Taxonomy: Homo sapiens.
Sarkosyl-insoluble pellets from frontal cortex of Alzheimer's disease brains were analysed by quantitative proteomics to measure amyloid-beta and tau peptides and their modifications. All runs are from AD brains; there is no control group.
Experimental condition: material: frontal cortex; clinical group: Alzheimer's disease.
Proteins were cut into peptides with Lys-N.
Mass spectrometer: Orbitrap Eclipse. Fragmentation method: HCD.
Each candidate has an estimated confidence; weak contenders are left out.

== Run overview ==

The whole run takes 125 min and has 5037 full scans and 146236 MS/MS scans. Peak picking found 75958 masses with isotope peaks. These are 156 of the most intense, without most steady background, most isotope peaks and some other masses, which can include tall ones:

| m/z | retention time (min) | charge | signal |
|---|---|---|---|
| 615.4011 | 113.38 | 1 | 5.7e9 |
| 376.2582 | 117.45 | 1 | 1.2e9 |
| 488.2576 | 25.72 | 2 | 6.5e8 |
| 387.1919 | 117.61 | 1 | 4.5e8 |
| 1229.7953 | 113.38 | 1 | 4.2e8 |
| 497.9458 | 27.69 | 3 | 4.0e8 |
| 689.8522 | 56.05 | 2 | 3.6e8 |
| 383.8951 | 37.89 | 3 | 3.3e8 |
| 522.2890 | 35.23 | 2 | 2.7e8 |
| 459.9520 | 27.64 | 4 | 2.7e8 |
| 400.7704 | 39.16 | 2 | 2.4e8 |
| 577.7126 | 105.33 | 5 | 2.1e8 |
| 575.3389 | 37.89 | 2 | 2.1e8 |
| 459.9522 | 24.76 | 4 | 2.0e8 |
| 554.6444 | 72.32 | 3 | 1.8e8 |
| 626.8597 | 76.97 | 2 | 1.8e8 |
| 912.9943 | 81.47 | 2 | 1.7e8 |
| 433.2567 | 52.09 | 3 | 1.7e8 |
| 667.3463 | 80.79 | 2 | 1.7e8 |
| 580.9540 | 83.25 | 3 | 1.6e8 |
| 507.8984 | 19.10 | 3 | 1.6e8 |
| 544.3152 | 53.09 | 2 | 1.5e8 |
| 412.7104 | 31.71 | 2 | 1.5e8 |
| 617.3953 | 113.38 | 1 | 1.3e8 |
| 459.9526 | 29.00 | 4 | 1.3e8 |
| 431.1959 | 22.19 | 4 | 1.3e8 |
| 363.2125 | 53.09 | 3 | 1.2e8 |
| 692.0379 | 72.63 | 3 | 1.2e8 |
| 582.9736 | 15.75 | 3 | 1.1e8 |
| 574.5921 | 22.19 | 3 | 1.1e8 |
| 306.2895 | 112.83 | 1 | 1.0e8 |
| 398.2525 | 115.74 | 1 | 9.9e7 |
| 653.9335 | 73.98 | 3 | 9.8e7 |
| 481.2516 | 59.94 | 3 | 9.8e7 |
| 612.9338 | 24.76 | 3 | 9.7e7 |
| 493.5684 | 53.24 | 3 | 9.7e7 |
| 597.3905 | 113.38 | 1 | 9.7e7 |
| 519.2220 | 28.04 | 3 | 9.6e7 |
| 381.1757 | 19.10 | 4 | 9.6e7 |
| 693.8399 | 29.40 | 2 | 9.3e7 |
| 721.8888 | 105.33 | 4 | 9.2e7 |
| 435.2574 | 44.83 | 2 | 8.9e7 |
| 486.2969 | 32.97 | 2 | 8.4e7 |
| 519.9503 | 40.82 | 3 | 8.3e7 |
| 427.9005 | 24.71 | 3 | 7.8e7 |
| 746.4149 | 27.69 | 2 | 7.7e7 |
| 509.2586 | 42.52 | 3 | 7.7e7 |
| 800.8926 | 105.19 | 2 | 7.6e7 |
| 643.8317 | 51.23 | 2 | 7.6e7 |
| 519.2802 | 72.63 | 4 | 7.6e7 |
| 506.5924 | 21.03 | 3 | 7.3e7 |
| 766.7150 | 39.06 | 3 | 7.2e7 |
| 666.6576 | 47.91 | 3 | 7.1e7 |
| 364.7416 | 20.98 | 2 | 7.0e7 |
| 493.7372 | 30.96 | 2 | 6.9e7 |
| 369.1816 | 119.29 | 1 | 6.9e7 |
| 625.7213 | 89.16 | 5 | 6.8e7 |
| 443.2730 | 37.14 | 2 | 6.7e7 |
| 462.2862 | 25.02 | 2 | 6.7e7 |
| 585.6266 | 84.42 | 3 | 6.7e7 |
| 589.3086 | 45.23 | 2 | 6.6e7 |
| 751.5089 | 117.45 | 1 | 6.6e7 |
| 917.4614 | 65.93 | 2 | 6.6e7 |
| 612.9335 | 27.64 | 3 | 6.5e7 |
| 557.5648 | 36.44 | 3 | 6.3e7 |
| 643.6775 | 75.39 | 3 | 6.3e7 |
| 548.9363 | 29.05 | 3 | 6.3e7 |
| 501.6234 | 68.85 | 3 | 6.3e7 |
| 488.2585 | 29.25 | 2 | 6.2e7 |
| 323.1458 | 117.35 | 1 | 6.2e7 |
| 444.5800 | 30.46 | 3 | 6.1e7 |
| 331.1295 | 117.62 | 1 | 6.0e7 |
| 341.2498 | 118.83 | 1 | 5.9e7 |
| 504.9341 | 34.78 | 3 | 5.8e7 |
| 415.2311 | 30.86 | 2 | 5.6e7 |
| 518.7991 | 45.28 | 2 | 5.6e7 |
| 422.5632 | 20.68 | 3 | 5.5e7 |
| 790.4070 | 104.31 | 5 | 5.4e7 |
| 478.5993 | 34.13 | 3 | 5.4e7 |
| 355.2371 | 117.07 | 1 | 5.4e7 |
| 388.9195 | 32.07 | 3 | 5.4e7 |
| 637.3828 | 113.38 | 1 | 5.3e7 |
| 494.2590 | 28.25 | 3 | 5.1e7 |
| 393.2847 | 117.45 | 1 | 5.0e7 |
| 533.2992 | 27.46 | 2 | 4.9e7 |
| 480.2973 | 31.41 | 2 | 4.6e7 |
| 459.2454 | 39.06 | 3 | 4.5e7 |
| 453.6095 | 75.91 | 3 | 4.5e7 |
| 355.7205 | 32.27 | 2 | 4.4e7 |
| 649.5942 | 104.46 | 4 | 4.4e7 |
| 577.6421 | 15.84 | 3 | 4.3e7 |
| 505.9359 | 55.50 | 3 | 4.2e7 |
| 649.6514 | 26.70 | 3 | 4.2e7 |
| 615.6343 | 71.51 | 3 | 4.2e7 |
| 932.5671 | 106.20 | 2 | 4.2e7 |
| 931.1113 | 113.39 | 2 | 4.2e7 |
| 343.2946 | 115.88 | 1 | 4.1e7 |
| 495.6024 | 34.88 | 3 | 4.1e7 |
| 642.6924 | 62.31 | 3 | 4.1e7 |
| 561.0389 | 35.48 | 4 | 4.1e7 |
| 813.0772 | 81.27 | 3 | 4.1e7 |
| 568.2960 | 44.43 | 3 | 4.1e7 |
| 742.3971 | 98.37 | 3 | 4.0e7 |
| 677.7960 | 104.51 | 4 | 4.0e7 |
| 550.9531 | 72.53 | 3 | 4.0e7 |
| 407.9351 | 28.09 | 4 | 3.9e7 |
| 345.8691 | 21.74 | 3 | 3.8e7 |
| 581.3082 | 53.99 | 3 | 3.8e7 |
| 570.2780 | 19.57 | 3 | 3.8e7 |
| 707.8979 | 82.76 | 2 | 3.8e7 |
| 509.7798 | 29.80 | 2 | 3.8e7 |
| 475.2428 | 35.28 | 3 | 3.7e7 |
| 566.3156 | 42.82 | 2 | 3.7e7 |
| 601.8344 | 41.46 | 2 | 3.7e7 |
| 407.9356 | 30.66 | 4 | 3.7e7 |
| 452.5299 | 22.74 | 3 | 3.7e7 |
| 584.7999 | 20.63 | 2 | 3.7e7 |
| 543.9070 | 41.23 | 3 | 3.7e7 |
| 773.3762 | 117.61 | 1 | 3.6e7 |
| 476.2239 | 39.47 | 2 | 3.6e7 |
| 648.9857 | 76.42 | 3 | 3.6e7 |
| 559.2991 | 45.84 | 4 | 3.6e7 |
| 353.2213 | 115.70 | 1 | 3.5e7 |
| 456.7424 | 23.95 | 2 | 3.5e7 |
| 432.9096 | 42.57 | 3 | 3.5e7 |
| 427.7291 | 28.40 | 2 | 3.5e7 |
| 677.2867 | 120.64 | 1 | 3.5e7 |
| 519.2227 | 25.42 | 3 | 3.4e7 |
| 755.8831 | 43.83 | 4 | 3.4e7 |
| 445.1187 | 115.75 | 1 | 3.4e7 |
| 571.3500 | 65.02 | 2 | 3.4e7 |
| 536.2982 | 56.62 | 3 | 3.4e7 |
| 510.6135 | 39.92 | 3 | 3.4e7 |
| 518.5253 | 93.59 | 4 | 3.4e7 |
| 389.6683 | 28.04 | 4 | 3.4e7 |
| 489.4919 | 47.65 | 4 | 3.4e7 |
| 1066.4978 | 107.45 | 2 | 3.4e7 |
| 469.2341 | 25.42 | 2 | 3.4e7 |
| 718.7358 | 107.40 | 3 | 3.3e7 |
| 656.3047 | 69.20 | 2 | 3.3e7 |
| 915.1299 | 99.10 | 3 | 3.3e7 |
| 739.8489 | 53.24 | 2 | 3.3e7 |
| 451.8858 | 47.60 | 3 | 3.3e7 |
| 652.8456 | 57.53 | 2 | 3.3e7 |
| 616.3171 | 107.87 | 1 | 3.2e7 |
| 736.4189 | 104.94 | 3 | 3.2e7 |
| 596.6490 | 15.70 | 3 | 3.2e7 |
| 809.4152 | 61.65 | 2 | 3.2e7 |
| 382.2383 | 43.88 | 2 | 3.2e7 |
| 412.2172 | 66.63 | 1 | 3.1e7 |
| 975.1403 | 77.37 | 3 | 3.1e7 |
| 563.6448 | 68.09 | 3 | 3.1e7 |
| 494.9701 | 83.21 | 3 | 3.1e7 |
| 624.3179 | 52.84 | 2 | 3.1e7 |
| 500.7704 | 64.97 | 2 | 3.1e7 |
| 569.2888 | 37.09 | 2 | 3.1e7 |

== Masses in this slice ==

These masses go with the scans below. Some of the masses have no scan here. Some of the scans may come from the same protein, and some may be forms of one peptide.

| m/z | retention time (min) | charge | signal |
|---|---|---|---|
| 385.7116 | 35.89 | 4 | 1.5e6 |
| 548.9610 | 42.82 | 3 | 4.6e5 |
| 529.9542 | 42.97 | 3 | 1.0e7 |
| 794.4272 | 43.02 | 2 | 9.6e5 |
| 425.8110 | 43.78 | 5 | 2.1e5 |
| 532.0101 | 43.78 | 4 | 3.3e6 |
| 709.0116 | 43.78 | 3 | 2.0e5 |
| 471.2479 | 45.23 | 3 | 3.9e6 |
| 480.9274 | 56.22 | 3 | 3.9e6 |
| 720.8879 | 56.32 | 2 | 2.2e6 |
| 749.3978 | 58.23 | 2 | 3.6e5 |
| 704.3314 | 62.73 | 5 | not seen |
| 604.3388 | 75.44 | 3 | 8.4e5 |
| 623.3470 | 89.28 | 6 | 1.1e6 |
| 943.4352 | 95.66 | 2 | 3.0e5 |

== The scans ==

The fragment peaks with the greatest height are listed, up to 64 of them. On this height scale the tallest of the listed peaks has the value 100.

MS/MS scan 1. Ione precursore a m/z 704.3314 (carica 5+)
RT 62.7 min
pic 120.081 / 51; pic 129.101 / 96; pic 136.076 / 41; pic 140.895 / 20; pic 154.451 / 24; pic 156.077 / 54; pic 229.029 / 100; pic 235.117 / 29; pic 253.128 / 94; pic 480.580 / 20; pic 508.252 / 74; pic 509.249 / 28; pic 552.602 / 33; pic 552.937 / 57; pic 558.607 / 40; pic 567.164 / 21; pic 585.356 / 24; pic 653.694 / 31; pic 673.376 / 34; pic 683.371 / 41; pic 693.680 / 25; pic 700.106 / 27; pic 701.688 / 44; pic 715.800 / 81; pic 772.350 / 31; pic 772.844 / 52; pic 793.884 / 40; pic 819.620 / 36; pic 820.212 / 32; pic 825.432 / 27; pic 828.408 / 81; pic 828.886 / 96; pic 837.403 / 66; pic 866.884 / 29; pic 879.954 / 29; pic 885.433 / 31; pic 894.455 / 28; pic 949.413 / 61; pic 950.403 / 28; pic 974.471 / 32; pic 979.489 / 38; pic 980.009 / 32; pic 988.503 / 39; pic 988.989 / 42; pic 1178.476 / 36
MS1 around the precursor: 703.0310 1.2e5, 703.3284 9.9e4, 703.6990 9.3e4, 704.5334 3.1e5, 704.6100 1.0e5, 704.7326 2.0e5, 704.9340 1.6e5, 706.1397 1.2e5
What it could be: {"KFRTPSELHNDNFSLSTIAEGSHPNDDPSAPH": 0.90}
Source protein: Isoform 2 of Chondroitin sulfate proteoglycan 5 (CSPG5, O95196-2) (or a close relative)
Peak identities:
828.886,b14-NH3²⁺
253.128,y2
828.408,b14-H2O²⁺
715.800,y14²⁺
508.252,y5
837.403,b14²⁺
949.413,y9
156.077,y1
120.081,F immonium
793.884,b13²⁺
558.607,b14³⁺
979.489,b17-NH3²⁺
772.350,y15²⁺
885.433,b15-NH3²⁺
235.117,y2-H2O
480.580,b12³⁺

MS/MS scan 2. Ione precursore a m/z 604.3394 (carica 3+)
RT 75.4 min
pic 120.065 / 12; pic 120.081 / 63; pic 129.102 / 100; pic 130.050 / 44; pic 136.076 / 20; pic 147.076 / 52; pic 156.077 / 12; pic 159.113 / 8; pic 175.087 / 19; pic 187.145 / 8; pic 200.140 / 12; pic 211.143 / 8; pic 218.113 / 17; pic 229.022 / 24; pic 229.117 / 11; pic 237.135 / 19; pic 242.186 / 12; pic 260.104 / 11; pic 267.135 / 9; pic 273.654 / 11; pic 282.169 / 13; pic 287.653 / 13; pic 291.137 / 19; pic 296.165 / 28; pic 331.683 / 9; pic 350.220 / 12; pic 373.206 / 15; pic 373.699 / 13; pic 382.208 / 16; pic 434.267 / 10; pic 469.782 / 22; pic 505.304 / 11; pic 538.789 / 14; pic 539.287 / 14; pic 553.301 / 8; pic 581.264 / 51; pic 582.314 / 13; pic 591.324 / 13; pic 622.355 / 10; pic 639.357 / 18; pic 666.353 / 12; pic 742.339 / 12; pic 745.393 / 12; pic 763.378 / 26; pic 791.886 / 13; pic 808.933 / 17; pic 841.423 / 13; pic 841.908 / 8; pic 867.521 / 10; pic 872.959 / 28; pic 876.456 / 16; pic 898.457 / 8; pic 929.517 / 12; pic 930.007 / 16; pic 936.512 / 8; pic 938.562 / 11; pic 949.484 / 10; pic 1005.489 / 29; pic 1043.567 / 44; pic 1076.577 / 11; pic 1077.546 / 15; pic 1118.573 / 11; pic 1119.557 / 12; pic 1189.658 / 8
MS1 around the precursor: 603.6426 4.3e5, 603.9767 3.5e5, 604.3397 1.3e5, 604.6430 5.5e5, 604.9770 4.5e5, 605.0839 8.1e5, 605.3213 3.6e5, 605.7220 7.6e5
What it could be: {"KVEPHATIAEIKNLFT": 0.90}
Source protein: Very-long-chain enoyl-CoA reductase (TECR, Q9NZ01)
Peak identities:
120.081,F immonium
296.165,b5²⁺
382.208,b7²⁺
373.206,b7-H2O²⁺
539.287,b10²⁺ isotope
538.789,b10²⁺
591.324,b5
287.653,b5-NH3²⁺
120.065,y1
929.517,b9-H2O
745.393,b7-H2O
1076.577,b10
622.355,y5
331.683,b6²⁺
267.135,y2
211.143,b2-NH3
1189.658,b11

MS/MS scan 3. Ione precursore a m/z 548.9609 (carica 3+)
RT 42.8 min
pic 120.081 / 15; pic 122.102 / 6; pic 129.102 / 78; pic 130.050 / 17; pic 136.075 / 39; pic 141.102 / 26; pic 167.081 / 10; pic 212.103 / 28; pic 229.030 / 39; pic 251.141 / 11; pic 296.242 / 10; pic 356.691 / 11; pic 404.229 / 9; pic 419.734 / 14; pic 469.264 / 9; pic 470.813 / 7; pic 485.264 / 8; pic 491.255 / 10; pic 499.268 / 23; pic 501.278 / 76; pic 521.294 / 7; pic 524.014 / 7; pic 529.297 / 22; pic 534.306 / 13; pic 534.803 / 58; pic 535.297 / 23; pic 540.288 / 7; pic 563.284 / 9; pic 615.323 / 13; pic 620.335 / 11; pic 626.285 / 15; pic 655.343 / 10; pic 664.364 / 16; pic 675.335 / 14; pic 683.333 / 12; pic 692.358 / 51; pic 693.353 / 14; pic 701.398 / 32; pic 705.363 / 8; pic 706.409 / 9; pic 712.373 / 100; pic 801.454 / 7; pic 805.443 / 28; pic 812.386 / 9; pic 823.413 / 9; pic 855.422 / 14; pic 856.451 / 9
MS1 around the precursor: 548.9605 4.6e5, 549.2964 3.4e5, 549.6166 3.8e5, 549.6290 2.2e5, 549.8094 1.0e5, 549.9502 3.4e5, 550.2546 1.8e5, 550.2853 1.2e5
What it could be: {"KTIE[Carbamidomethyl]YLQPNPASRA": 0.60, "[Carbamidomethyl]-KTIEYLQPNPASRA": 0.10}
Too few site-determining ions to place the modification firmly.
Source protein: Endophilin-A1 (SH3GL2, Q99962), if the peptide is right
Peak identities, assuming the first:
712.373,y7
501.278,y5
692.358,b5
136.075,Y immonium
805.443,b6
529.297,b4
664.364,a5
675.335,b5-NH3
615.323,y6
251.141,y5²⁺
356.691,y7²⁺
823.413,y8-NH3
404.229,y4

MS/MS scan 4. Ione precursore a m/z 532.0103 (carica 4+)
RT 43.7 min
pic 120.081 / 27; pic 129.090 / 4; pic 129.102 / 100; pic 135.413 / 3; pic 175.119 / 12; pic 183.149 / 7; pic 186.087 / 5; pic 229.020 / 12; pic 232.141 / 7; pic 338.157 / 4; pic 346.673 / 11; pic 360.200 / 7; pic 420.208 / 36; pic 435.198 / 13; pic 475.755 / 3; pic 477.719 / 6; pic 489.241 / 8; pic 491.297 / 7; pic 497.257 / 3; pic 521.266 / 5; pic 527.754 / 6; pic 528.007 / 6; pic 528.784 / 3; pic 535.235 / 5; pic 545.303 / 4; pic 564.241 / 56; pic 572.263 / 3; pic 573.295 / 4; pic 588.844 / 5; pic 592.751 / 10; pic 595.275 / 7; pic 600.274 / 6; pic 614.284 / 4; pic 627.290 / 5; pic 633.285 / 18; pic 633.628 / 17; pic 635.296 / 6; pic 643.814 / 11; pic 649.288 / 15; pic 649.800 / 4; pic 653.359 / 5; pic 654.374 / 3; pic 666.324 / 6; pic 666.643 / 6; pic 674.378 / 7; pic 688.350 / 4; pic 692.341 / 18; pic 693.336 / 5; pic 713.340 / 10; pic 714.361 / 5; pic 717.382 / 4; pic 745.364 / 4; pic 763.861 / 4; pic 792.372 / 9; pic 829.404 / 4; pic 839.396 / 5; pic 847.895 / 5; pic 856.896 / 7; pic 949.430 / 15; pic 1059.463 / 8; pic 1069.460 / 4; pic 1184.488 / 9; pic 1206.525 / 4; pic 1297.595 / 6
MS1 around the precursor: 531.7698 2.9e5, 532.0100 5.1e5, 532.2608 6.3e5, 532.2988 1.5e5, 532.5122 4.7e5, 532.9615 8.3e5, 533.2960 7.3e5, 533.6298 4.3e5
What it could be: {"KVGGAEGTKLDDDFKEMER": 0.99}
Source protein: Endophilin-A1 (SH3GL2, Q99962)
Peak identities:
564.241,y4
420.208,y6²⁺
120.081,F immonium
692.341,y5
633.285,y17³⁺
949.430,y17²⁺
649.288,y10²⁺
435.198,y3
175.119,y1
643.814,b13²⁺
346.673,y5²⁺
592.751,y9²⁺
713.340,y11²⁺
792.372,y13²⁺
1184.488,y9
595.275,y15³⁺
856.896,y14²⁺
528.007,precursor-NH3⁴⁺ isotope
527.754,precursor-NH3⁴⁺
666.324,y18³⁺
635.296,b13-NH3²⁺
477.719,y7²⁺
839.396,y6
535.235,y8²⁺
847.895,y14-H2O²⁺
521.266,b15³⁺
186.087,int(GGA)
763.861,y12²⁺
1069.460,y8
614.284,y16³⁺
338.157,y5-NH3²⁺
528.784,b11²⁺

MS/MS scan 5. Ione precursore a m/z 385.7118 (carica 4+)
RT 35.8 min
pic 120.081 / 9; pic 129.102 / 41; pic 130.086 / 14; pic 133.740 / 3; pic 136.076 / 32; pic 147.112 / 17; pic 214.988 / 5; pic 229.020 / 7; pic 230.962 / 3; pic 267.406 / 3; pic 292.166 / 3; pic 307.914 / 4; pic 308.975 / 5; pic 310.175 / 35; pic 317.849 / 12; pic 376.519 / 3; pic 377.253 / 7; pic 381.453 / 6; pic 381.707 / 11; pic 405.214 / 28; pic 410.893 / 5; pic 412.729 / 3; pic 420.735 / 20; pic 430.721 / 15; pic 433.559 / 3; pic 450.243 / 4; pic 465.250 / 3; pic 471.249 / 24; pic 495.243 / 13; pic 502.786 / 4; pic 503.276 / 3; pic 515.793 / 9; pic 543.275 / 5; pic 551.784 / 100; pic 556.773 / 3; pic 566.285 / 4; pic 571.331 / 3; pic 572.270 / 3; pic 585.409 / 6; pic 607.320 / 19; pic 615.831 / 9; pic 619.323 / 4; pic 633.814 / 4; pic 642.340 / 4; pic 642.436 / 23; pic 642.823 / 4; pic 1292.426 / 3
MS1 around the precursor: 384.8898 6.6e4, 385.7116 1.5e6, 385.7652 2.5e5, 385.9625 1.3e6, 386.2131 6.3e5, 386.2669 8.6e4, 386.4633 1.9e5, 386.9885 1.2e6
What it could be: unidentified

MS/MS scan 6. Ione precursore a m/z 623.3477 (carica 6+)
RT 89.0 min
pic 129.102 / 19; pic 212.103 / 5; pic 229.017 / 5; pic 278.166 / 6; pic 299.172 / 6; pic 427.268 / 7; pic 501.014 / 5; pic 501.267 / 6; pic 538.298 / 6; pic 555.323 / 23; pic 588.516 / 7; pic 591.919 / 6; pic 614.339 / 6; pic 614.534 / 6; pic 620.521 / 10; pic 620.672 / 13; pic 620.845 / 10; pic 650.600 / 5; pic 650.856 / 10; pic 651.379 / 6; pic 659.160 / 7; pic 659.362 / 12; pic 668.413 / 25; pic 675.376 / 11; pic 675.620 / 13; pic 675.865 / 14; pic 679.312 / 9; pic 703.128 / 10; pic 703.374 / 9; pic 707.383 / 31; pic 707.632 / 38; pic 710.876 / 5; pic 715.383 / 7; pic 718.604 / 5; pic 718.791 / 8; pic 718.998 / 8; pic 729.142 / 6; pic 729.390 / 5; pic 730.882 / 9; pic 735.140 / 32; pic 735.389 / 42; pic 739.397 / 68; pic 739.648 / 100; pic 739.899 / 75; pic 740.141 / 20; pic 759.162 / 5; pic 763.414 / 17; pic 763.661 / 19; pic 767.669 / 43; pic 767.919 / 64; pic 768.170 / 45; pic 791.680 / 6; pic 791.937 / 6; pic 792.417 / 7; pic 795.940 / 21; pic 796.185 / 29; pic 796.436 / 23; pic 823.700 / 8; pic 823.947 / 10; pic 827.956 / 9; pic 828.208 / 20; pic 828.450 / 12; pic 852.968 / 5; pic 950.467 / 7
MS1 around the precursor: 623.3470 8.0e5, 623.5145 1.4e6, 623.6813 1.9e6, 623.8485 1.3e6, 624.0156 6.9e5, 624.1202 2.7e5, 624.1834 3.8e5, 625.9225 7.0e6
What it could be: {"KQAVQILQQVTVRLEERIRQASSQPRREYQP": 0.60}
Source protein: Endophilin-A1 (SH3GL2, Q99962), if the peptide is right
Peak identities:
668.413,b6
555.323,b5
620.521,precursor-NH3⁶⁺
427.268,b4
278.166,b5²⁺
538.298,b5-NH3
651.379,b6-NH3

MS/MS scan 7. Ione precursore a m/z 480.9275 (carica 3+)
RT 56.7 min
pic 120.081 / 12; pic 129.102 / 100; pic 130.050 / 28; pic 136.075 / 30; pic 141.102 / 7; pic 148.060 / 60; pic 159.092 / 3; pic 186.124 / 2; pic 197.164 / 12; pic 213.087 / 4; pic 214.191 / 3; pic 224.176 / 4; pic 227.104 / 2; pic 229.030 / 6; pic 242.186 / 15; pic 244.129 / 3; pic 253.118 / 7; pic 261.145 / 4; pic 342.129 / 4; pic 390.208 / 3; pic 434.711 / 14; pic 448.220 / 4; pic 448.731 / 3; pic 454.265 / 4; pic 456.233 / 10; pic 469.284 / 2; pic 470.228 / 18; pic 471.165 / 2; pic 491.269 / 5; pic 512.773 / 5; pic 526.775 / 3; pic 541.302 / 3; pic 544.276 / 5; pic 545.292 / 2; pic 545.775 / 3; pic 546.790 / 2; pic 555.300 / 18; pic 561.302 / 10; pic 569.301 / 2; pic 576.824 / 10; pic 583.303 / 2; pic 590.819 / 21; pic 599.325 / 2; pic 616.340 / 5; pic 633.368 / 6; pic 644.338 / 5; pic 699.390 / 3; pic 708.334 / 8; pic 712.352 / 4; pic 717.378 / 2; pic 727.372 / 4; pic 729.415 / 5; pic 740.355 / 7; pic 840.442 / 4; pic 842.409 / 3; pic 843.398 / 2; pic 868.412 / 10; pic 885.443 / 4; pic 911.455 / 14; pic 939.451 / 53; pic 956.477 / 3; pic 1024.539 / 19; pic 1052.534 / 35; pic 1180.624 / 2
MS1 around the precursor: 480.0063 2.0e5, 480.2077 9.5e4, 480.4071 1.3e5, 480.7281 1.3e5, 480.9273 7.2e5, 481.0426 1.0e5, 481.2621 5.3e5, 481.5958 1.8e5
What it could be: {"KIPDEELRQALE": 0.99}
Source protein: Endophilin-A1 (SH3GL2, Q99962) (or a close relative)
Peak identities:
148.060,y1
130.050,y1-H2O
590.819,b10²⁺
555.300,b9²⁺
242.186,b2
740.355,int(PDEELR)
491.269,b8²⁺
729.415,y6
616.340,y5
224.176,b2-H2O
840.442,y7-H2O
454.265,b4
712.352,b6
261.145,y2
342.129,int(PDE)
214.191,a2
583.303,b5
1180.624,b10
469.284,int(LRQA)
546.790,b9-NH3²⁺

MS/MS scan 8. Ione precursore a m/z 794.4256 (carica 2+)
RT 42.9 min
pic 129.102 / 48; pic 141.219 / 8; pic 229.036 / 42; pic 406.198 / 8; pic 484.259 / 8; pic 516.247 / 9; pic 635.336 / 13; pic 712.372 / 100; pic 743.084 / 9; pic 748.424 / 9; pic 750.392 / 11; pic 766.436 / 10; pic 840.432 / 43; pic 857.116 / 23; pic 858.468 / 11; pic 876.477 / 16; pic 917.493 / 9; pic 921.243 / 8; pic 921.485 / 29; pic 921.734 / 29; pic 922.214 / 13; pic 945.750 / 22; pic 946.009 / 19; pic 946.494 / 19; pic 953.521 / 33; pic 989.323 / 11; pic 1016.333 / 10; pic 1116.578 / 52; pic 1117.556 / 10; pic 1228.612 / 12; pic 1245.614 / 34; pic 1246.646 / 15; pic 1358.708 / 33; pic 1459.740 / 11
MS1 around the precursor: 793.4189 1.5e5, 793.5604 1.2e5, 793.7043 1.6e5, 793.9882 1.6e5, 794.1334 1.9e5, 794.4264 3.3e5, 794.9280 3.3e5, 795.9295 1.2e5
What it could be: {"KTIEYLQPNPASRA": 0.99}
Source protein: Endophilin-A1 (SH3GL2, Q99962)
Peak identities:
712.372,y7
1116.578,y10
840.432,y8
1245.614,y11
1358.708,y12
953.521,y9
876.477,b7
635.336,b5
1228.612,y11-NH3
1459.740,y13
858.468,b7-H2O
748.424,b6
484.259,y5-NH3
406.198,int(IEY)

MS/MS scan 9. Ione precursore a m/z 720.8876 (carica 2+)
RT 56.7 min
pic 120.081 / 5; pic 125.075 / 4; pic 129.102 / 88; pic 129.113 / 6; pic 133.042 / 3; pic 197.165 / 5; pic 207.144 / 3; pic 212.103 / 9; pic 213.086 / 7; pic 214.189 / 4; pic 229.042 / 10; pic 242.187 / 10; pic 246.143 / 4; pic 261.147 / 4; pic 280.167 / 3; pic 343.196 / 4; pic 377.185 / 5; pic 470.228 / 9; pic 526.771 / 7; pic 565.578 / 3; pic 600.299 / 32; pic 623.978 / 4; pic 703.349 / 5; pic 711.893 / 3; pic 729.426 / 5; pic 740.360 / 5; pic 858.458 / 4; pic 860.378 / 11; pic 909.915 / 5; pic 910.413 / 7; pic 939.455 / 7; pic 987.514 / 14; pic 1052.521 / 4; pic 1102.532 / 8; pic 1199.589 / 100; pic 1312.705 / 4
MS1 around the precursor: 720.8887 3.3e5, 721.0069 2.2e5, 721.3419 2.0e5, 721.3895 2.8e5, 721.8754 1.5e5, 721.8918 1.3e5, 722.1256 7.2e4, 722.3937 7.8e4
The same neutral mass as scan 7, at another charge and at about the same time. Recurring here: scan 7's b2, y2 and y6.
What it could be: {"KIPDEELRQALE": 0.99}
Source protein: Endophilin-A1 (SH3GL2, Q99962) (or a close relative)
Peak identities:
1199.589,y10
600.299,y10²⁺
987.514,y8
242.187,b2
1102.532,y9
213.086,int(PD)
129.113,R immonium
729.426,y6
740.360,int(PDEELR)
858.458,y7
214.189,a2
261.147,y2
711.893,precursor-H2O²⁺

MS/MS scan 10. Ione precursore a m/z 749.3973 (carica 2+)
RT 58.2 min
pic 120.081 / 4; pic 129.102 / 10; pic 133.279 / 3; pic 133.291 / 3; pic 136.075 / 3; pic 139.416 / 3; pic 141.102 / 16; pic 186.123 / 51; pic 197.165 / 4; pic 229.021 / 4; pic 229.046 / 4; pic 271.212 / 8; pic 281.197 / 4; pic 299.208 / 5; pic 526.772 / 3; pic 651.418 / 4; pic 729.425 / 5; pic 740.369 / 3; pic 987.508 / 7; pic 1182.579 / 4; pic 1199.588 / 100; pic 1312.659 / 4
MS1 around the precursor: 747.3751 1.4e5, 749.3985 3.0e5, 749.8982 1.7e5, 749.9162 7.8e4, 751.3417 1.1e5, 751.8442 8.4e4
Compared with scan 9, this peptide measures about 57.02 Da heavier. Shared peaks include scan 9's y6, y8 and y10. Moved by the same mass: that scan's b2 to 299.208 (b3 here).
What it could be: {"GKIPDEELRQALE": 0.90}
Source protein: Endophilin-A1 (SH3GL2, Q99962) (or a close relative)
Peak identities:
1199.588,y10
186.123,b2
271.212,a3
987.508,y8
299.208,b3
729.425,y6
281.197,b3-H2O

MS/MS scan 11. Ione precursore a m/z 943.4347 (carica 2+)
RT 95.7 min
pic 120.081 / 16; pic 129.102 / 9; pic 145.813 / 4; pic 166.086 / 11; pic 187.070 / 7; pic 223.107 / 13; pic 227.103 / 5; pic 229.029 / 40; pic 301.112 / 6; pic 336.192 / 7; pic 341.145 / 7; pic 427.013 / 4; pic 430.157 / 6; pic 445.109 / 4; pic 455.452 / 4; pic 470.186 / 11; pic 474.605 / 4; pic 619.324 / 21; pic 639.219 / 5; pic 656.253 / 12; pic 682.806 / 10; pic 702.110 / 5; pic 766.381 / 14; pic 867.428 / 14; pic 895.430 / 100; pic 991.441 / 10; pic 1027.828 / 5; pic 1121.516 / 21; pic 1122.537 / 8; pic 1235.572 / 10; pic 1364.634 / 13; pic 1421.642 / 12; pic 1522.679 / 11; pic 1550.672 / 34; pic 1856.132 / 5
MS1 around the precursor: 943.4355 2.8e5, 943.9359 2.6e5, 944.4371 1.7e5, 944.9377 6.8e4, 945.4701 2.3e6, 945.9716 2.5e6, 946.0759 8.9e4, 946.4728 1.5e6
What it could be: {"RALYDFEPENEGELGF": 0.99}
Source protein: Endophilin-A1 (SH3GL2, Q99962)
Peak identities:
895.430,b7
1550.672,b13
619.324,b5
1121.516,b9
120.081,F immonium
766.381,b6
1364.634,b11
223.107,y2
656.253,int(PENEGE)
1421.642,b12
470.186,int(EPEN)
166.086,y1
1522.679,a13
991.441,y9
1235.572,b10
682.806,b11²⁺
341.145,int(PEN)
336.192,y3
187.070,int(EG)
430.157,int(ENEG)
301.112,int(NEG)
227.103,int(EP)

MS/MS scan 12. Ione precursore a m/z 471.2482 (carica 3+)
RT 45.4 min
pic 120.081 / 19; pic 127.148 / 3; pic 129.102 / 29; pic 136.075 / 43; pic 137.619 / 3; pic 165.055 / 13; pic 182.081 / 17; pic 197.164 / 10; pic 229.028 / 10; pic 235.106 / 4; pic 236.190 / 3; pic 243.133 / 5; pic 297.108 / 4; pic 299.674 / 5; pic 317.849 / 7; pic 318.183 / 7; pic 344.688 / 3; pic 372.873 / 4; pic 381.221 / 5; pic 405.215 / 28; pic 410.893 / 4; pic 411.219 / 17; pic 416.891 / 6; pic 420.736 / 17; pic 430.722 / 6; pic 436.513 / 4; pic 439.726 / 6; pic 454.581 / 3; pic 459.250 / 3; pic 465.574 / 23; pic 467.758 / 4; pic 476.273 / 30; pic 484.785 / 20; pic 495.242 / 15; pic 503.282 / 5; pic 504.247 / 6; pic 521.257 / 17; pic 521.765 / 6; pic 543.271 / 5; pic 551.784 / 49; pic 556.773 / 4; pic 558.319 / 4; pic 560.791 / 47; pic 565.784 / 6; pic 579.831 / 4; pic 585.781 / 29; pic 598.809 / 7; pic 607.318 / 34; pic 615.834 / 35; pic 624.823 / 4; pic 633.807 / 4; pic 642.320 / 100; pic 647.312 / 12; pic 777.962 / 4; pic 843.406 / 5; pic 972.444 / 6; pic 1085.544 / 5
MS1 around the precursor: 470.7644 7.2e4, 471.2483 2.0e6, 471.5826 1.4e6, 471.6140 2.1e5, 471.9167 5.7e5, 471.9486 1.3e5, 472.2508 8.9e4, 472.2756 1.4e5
What it could be: {"KLEGRRLDFDY": 0.99}
Source protein: Endophilin-A1 (SH3GL2, Q99962) (or a close relative)
Peak identities:
642.320,y10²⁺
136.075,Y immonium
615.834,b10²⁺
607.318,b10-NH3²⁺
476.273,b8-NH3²⁺
585.781,y9²⁺
465.574,precursor-NH3³⁺
484.785,b8²⁺
120.081,F immonium
411.219,b4-NH3
182.081,y1
521.257,y8²⁺
243.133,int(LE)
633.807,y10-NH3²⁺
297.108,y2
558.319,b9²⁺

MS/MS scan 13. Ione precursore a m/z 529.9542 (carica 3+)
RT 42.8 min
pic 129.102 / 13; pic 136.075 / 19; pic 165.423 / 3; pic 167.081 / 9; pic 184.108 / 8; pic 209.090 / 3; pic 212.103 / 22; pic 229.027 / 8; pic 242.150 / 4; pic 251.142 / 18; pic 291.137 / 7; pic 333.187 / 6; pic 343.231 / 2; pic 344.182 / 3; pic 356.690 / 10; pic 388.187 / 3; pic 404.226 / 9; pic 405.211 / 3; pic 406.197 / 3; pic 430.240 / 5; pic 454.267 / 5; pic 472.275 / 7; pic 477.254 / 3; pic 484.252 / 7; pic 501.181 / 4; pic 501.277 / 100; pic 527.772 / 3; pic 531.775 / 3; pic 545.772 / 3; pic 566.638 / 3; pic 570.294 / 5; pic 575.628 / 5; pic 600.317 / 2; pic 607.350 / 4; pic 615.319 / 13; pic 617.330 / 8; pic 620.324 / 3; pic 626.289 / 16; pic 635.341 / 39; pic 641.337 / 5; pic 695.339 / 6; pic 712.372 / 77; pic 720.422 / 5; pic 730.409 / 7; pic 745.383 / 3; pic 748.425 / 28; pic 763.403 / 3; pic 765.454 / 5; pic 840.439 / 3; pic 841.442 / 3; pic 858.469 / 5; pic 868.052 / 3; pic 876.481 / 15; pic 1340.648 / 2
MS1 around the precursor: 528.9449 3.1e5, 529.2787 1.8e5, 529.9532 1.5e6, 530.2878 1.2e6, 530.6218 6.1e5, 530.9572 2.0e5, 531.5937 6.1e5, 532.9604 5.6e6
Same neutral mass as scan 8, at another charge and at about the same time. The peaks in common include scan 8's b5, b6, b7, y7 and y8.
What it could be: {"KTIEYLQPNPASRA": 0.99}
Source protein: Endophilin-A1 (SH3GL2, Q99962)
Peak identities:
501.277,y5
712.372,y7
635.341,b5
748.425,b6
212.103,int(PN)
136.075,Y immonium
251.142,y5²⁺
876.481,b7
615.319,y6
356.690,y7²⁺
404.226,y4
617.330,b5-H2O
184.108,int(PN-CO)
472.275,b4
484.252,y5-NH3
730.409,b6-H2O
333.187,y3
695.339,y7-NH3
858.469,b7-H2O
454.267,b4-H2O
720.422,a6
242.150,int(LQ)
841.442,y8 isotope
477.254,y9²⁺
840.439,y8
406.197,int(IEY)
405.211,int(YLQ)
344.182,int(TIE)
388.187,int(IEY-H2O)
343.231,b3

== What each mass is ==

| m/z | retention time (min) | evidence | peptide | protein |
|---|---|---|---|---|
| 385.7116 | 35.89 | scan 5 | unknown | - |
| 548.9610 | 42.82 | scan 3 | KTIE[Carbamidomethyl]YLQPNPASRA (uncertain) | SH3GL2, if the peptide is right |
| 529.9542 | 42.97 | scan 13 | KTIEYLQPNPASRA | SH3GL2 |
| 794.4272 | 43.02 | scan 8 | KTIEYLQPNPASRA | SH3GL2 |
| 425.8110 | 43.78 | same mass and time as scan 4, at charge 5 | KVGGAEGTKLDDDFKEMER | SH3GL2 |
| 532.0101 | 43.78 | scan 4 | KVGGAEGTKLDDDFKEMER | SH3GL2 |
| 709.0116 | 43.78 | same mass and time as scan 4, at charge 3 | KVGGAEGTKLDDDFKEMER | SH3GL2 |
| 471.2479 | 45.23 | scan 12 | KLEGRRLDFDY | SH3GL2 (or a close relative) |
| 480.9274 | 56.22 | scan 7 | KIPDEELRQALE | SH3GL2 (or a close relative) |
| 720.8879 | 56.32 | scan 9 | KIPDEELRQALE | SH3GL2 (or a close relative) |
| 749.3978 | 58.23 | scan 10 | GKIPDEELRQALE | SH3GL2 (or a close relative) |
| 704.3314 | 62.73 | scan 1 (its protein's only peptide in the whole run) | KFRTPSELHNDNFSLSTIAEGSHPNDDPSAPH | CSPG5 (or a close relative) (rests on one peptide) |
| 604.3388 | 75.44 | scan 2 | KVEPHATIAEIKNLFT | TECR |
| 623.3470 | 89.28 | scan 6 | KQAVQILQQVTVRLEERIRQASSQPRREYQP (uncertain) | SH3GL2, if the peptide is right |
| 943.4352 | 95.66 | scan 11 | RALYDFEPENEGELGF | SH3GL2 |

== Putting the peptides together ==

- Scans 4, 7, 8, 9, 10, 11, 12 and 13: 6 peptides of Endophilin-A1 (SH3GL2, Q99962). These scans cover residues 20-38, 53-66, 160-170, 176-188 and 296-311 of its 352 residues. 3 of the peptides could also come from a close relative. Scans 3 and 6 may belong here too.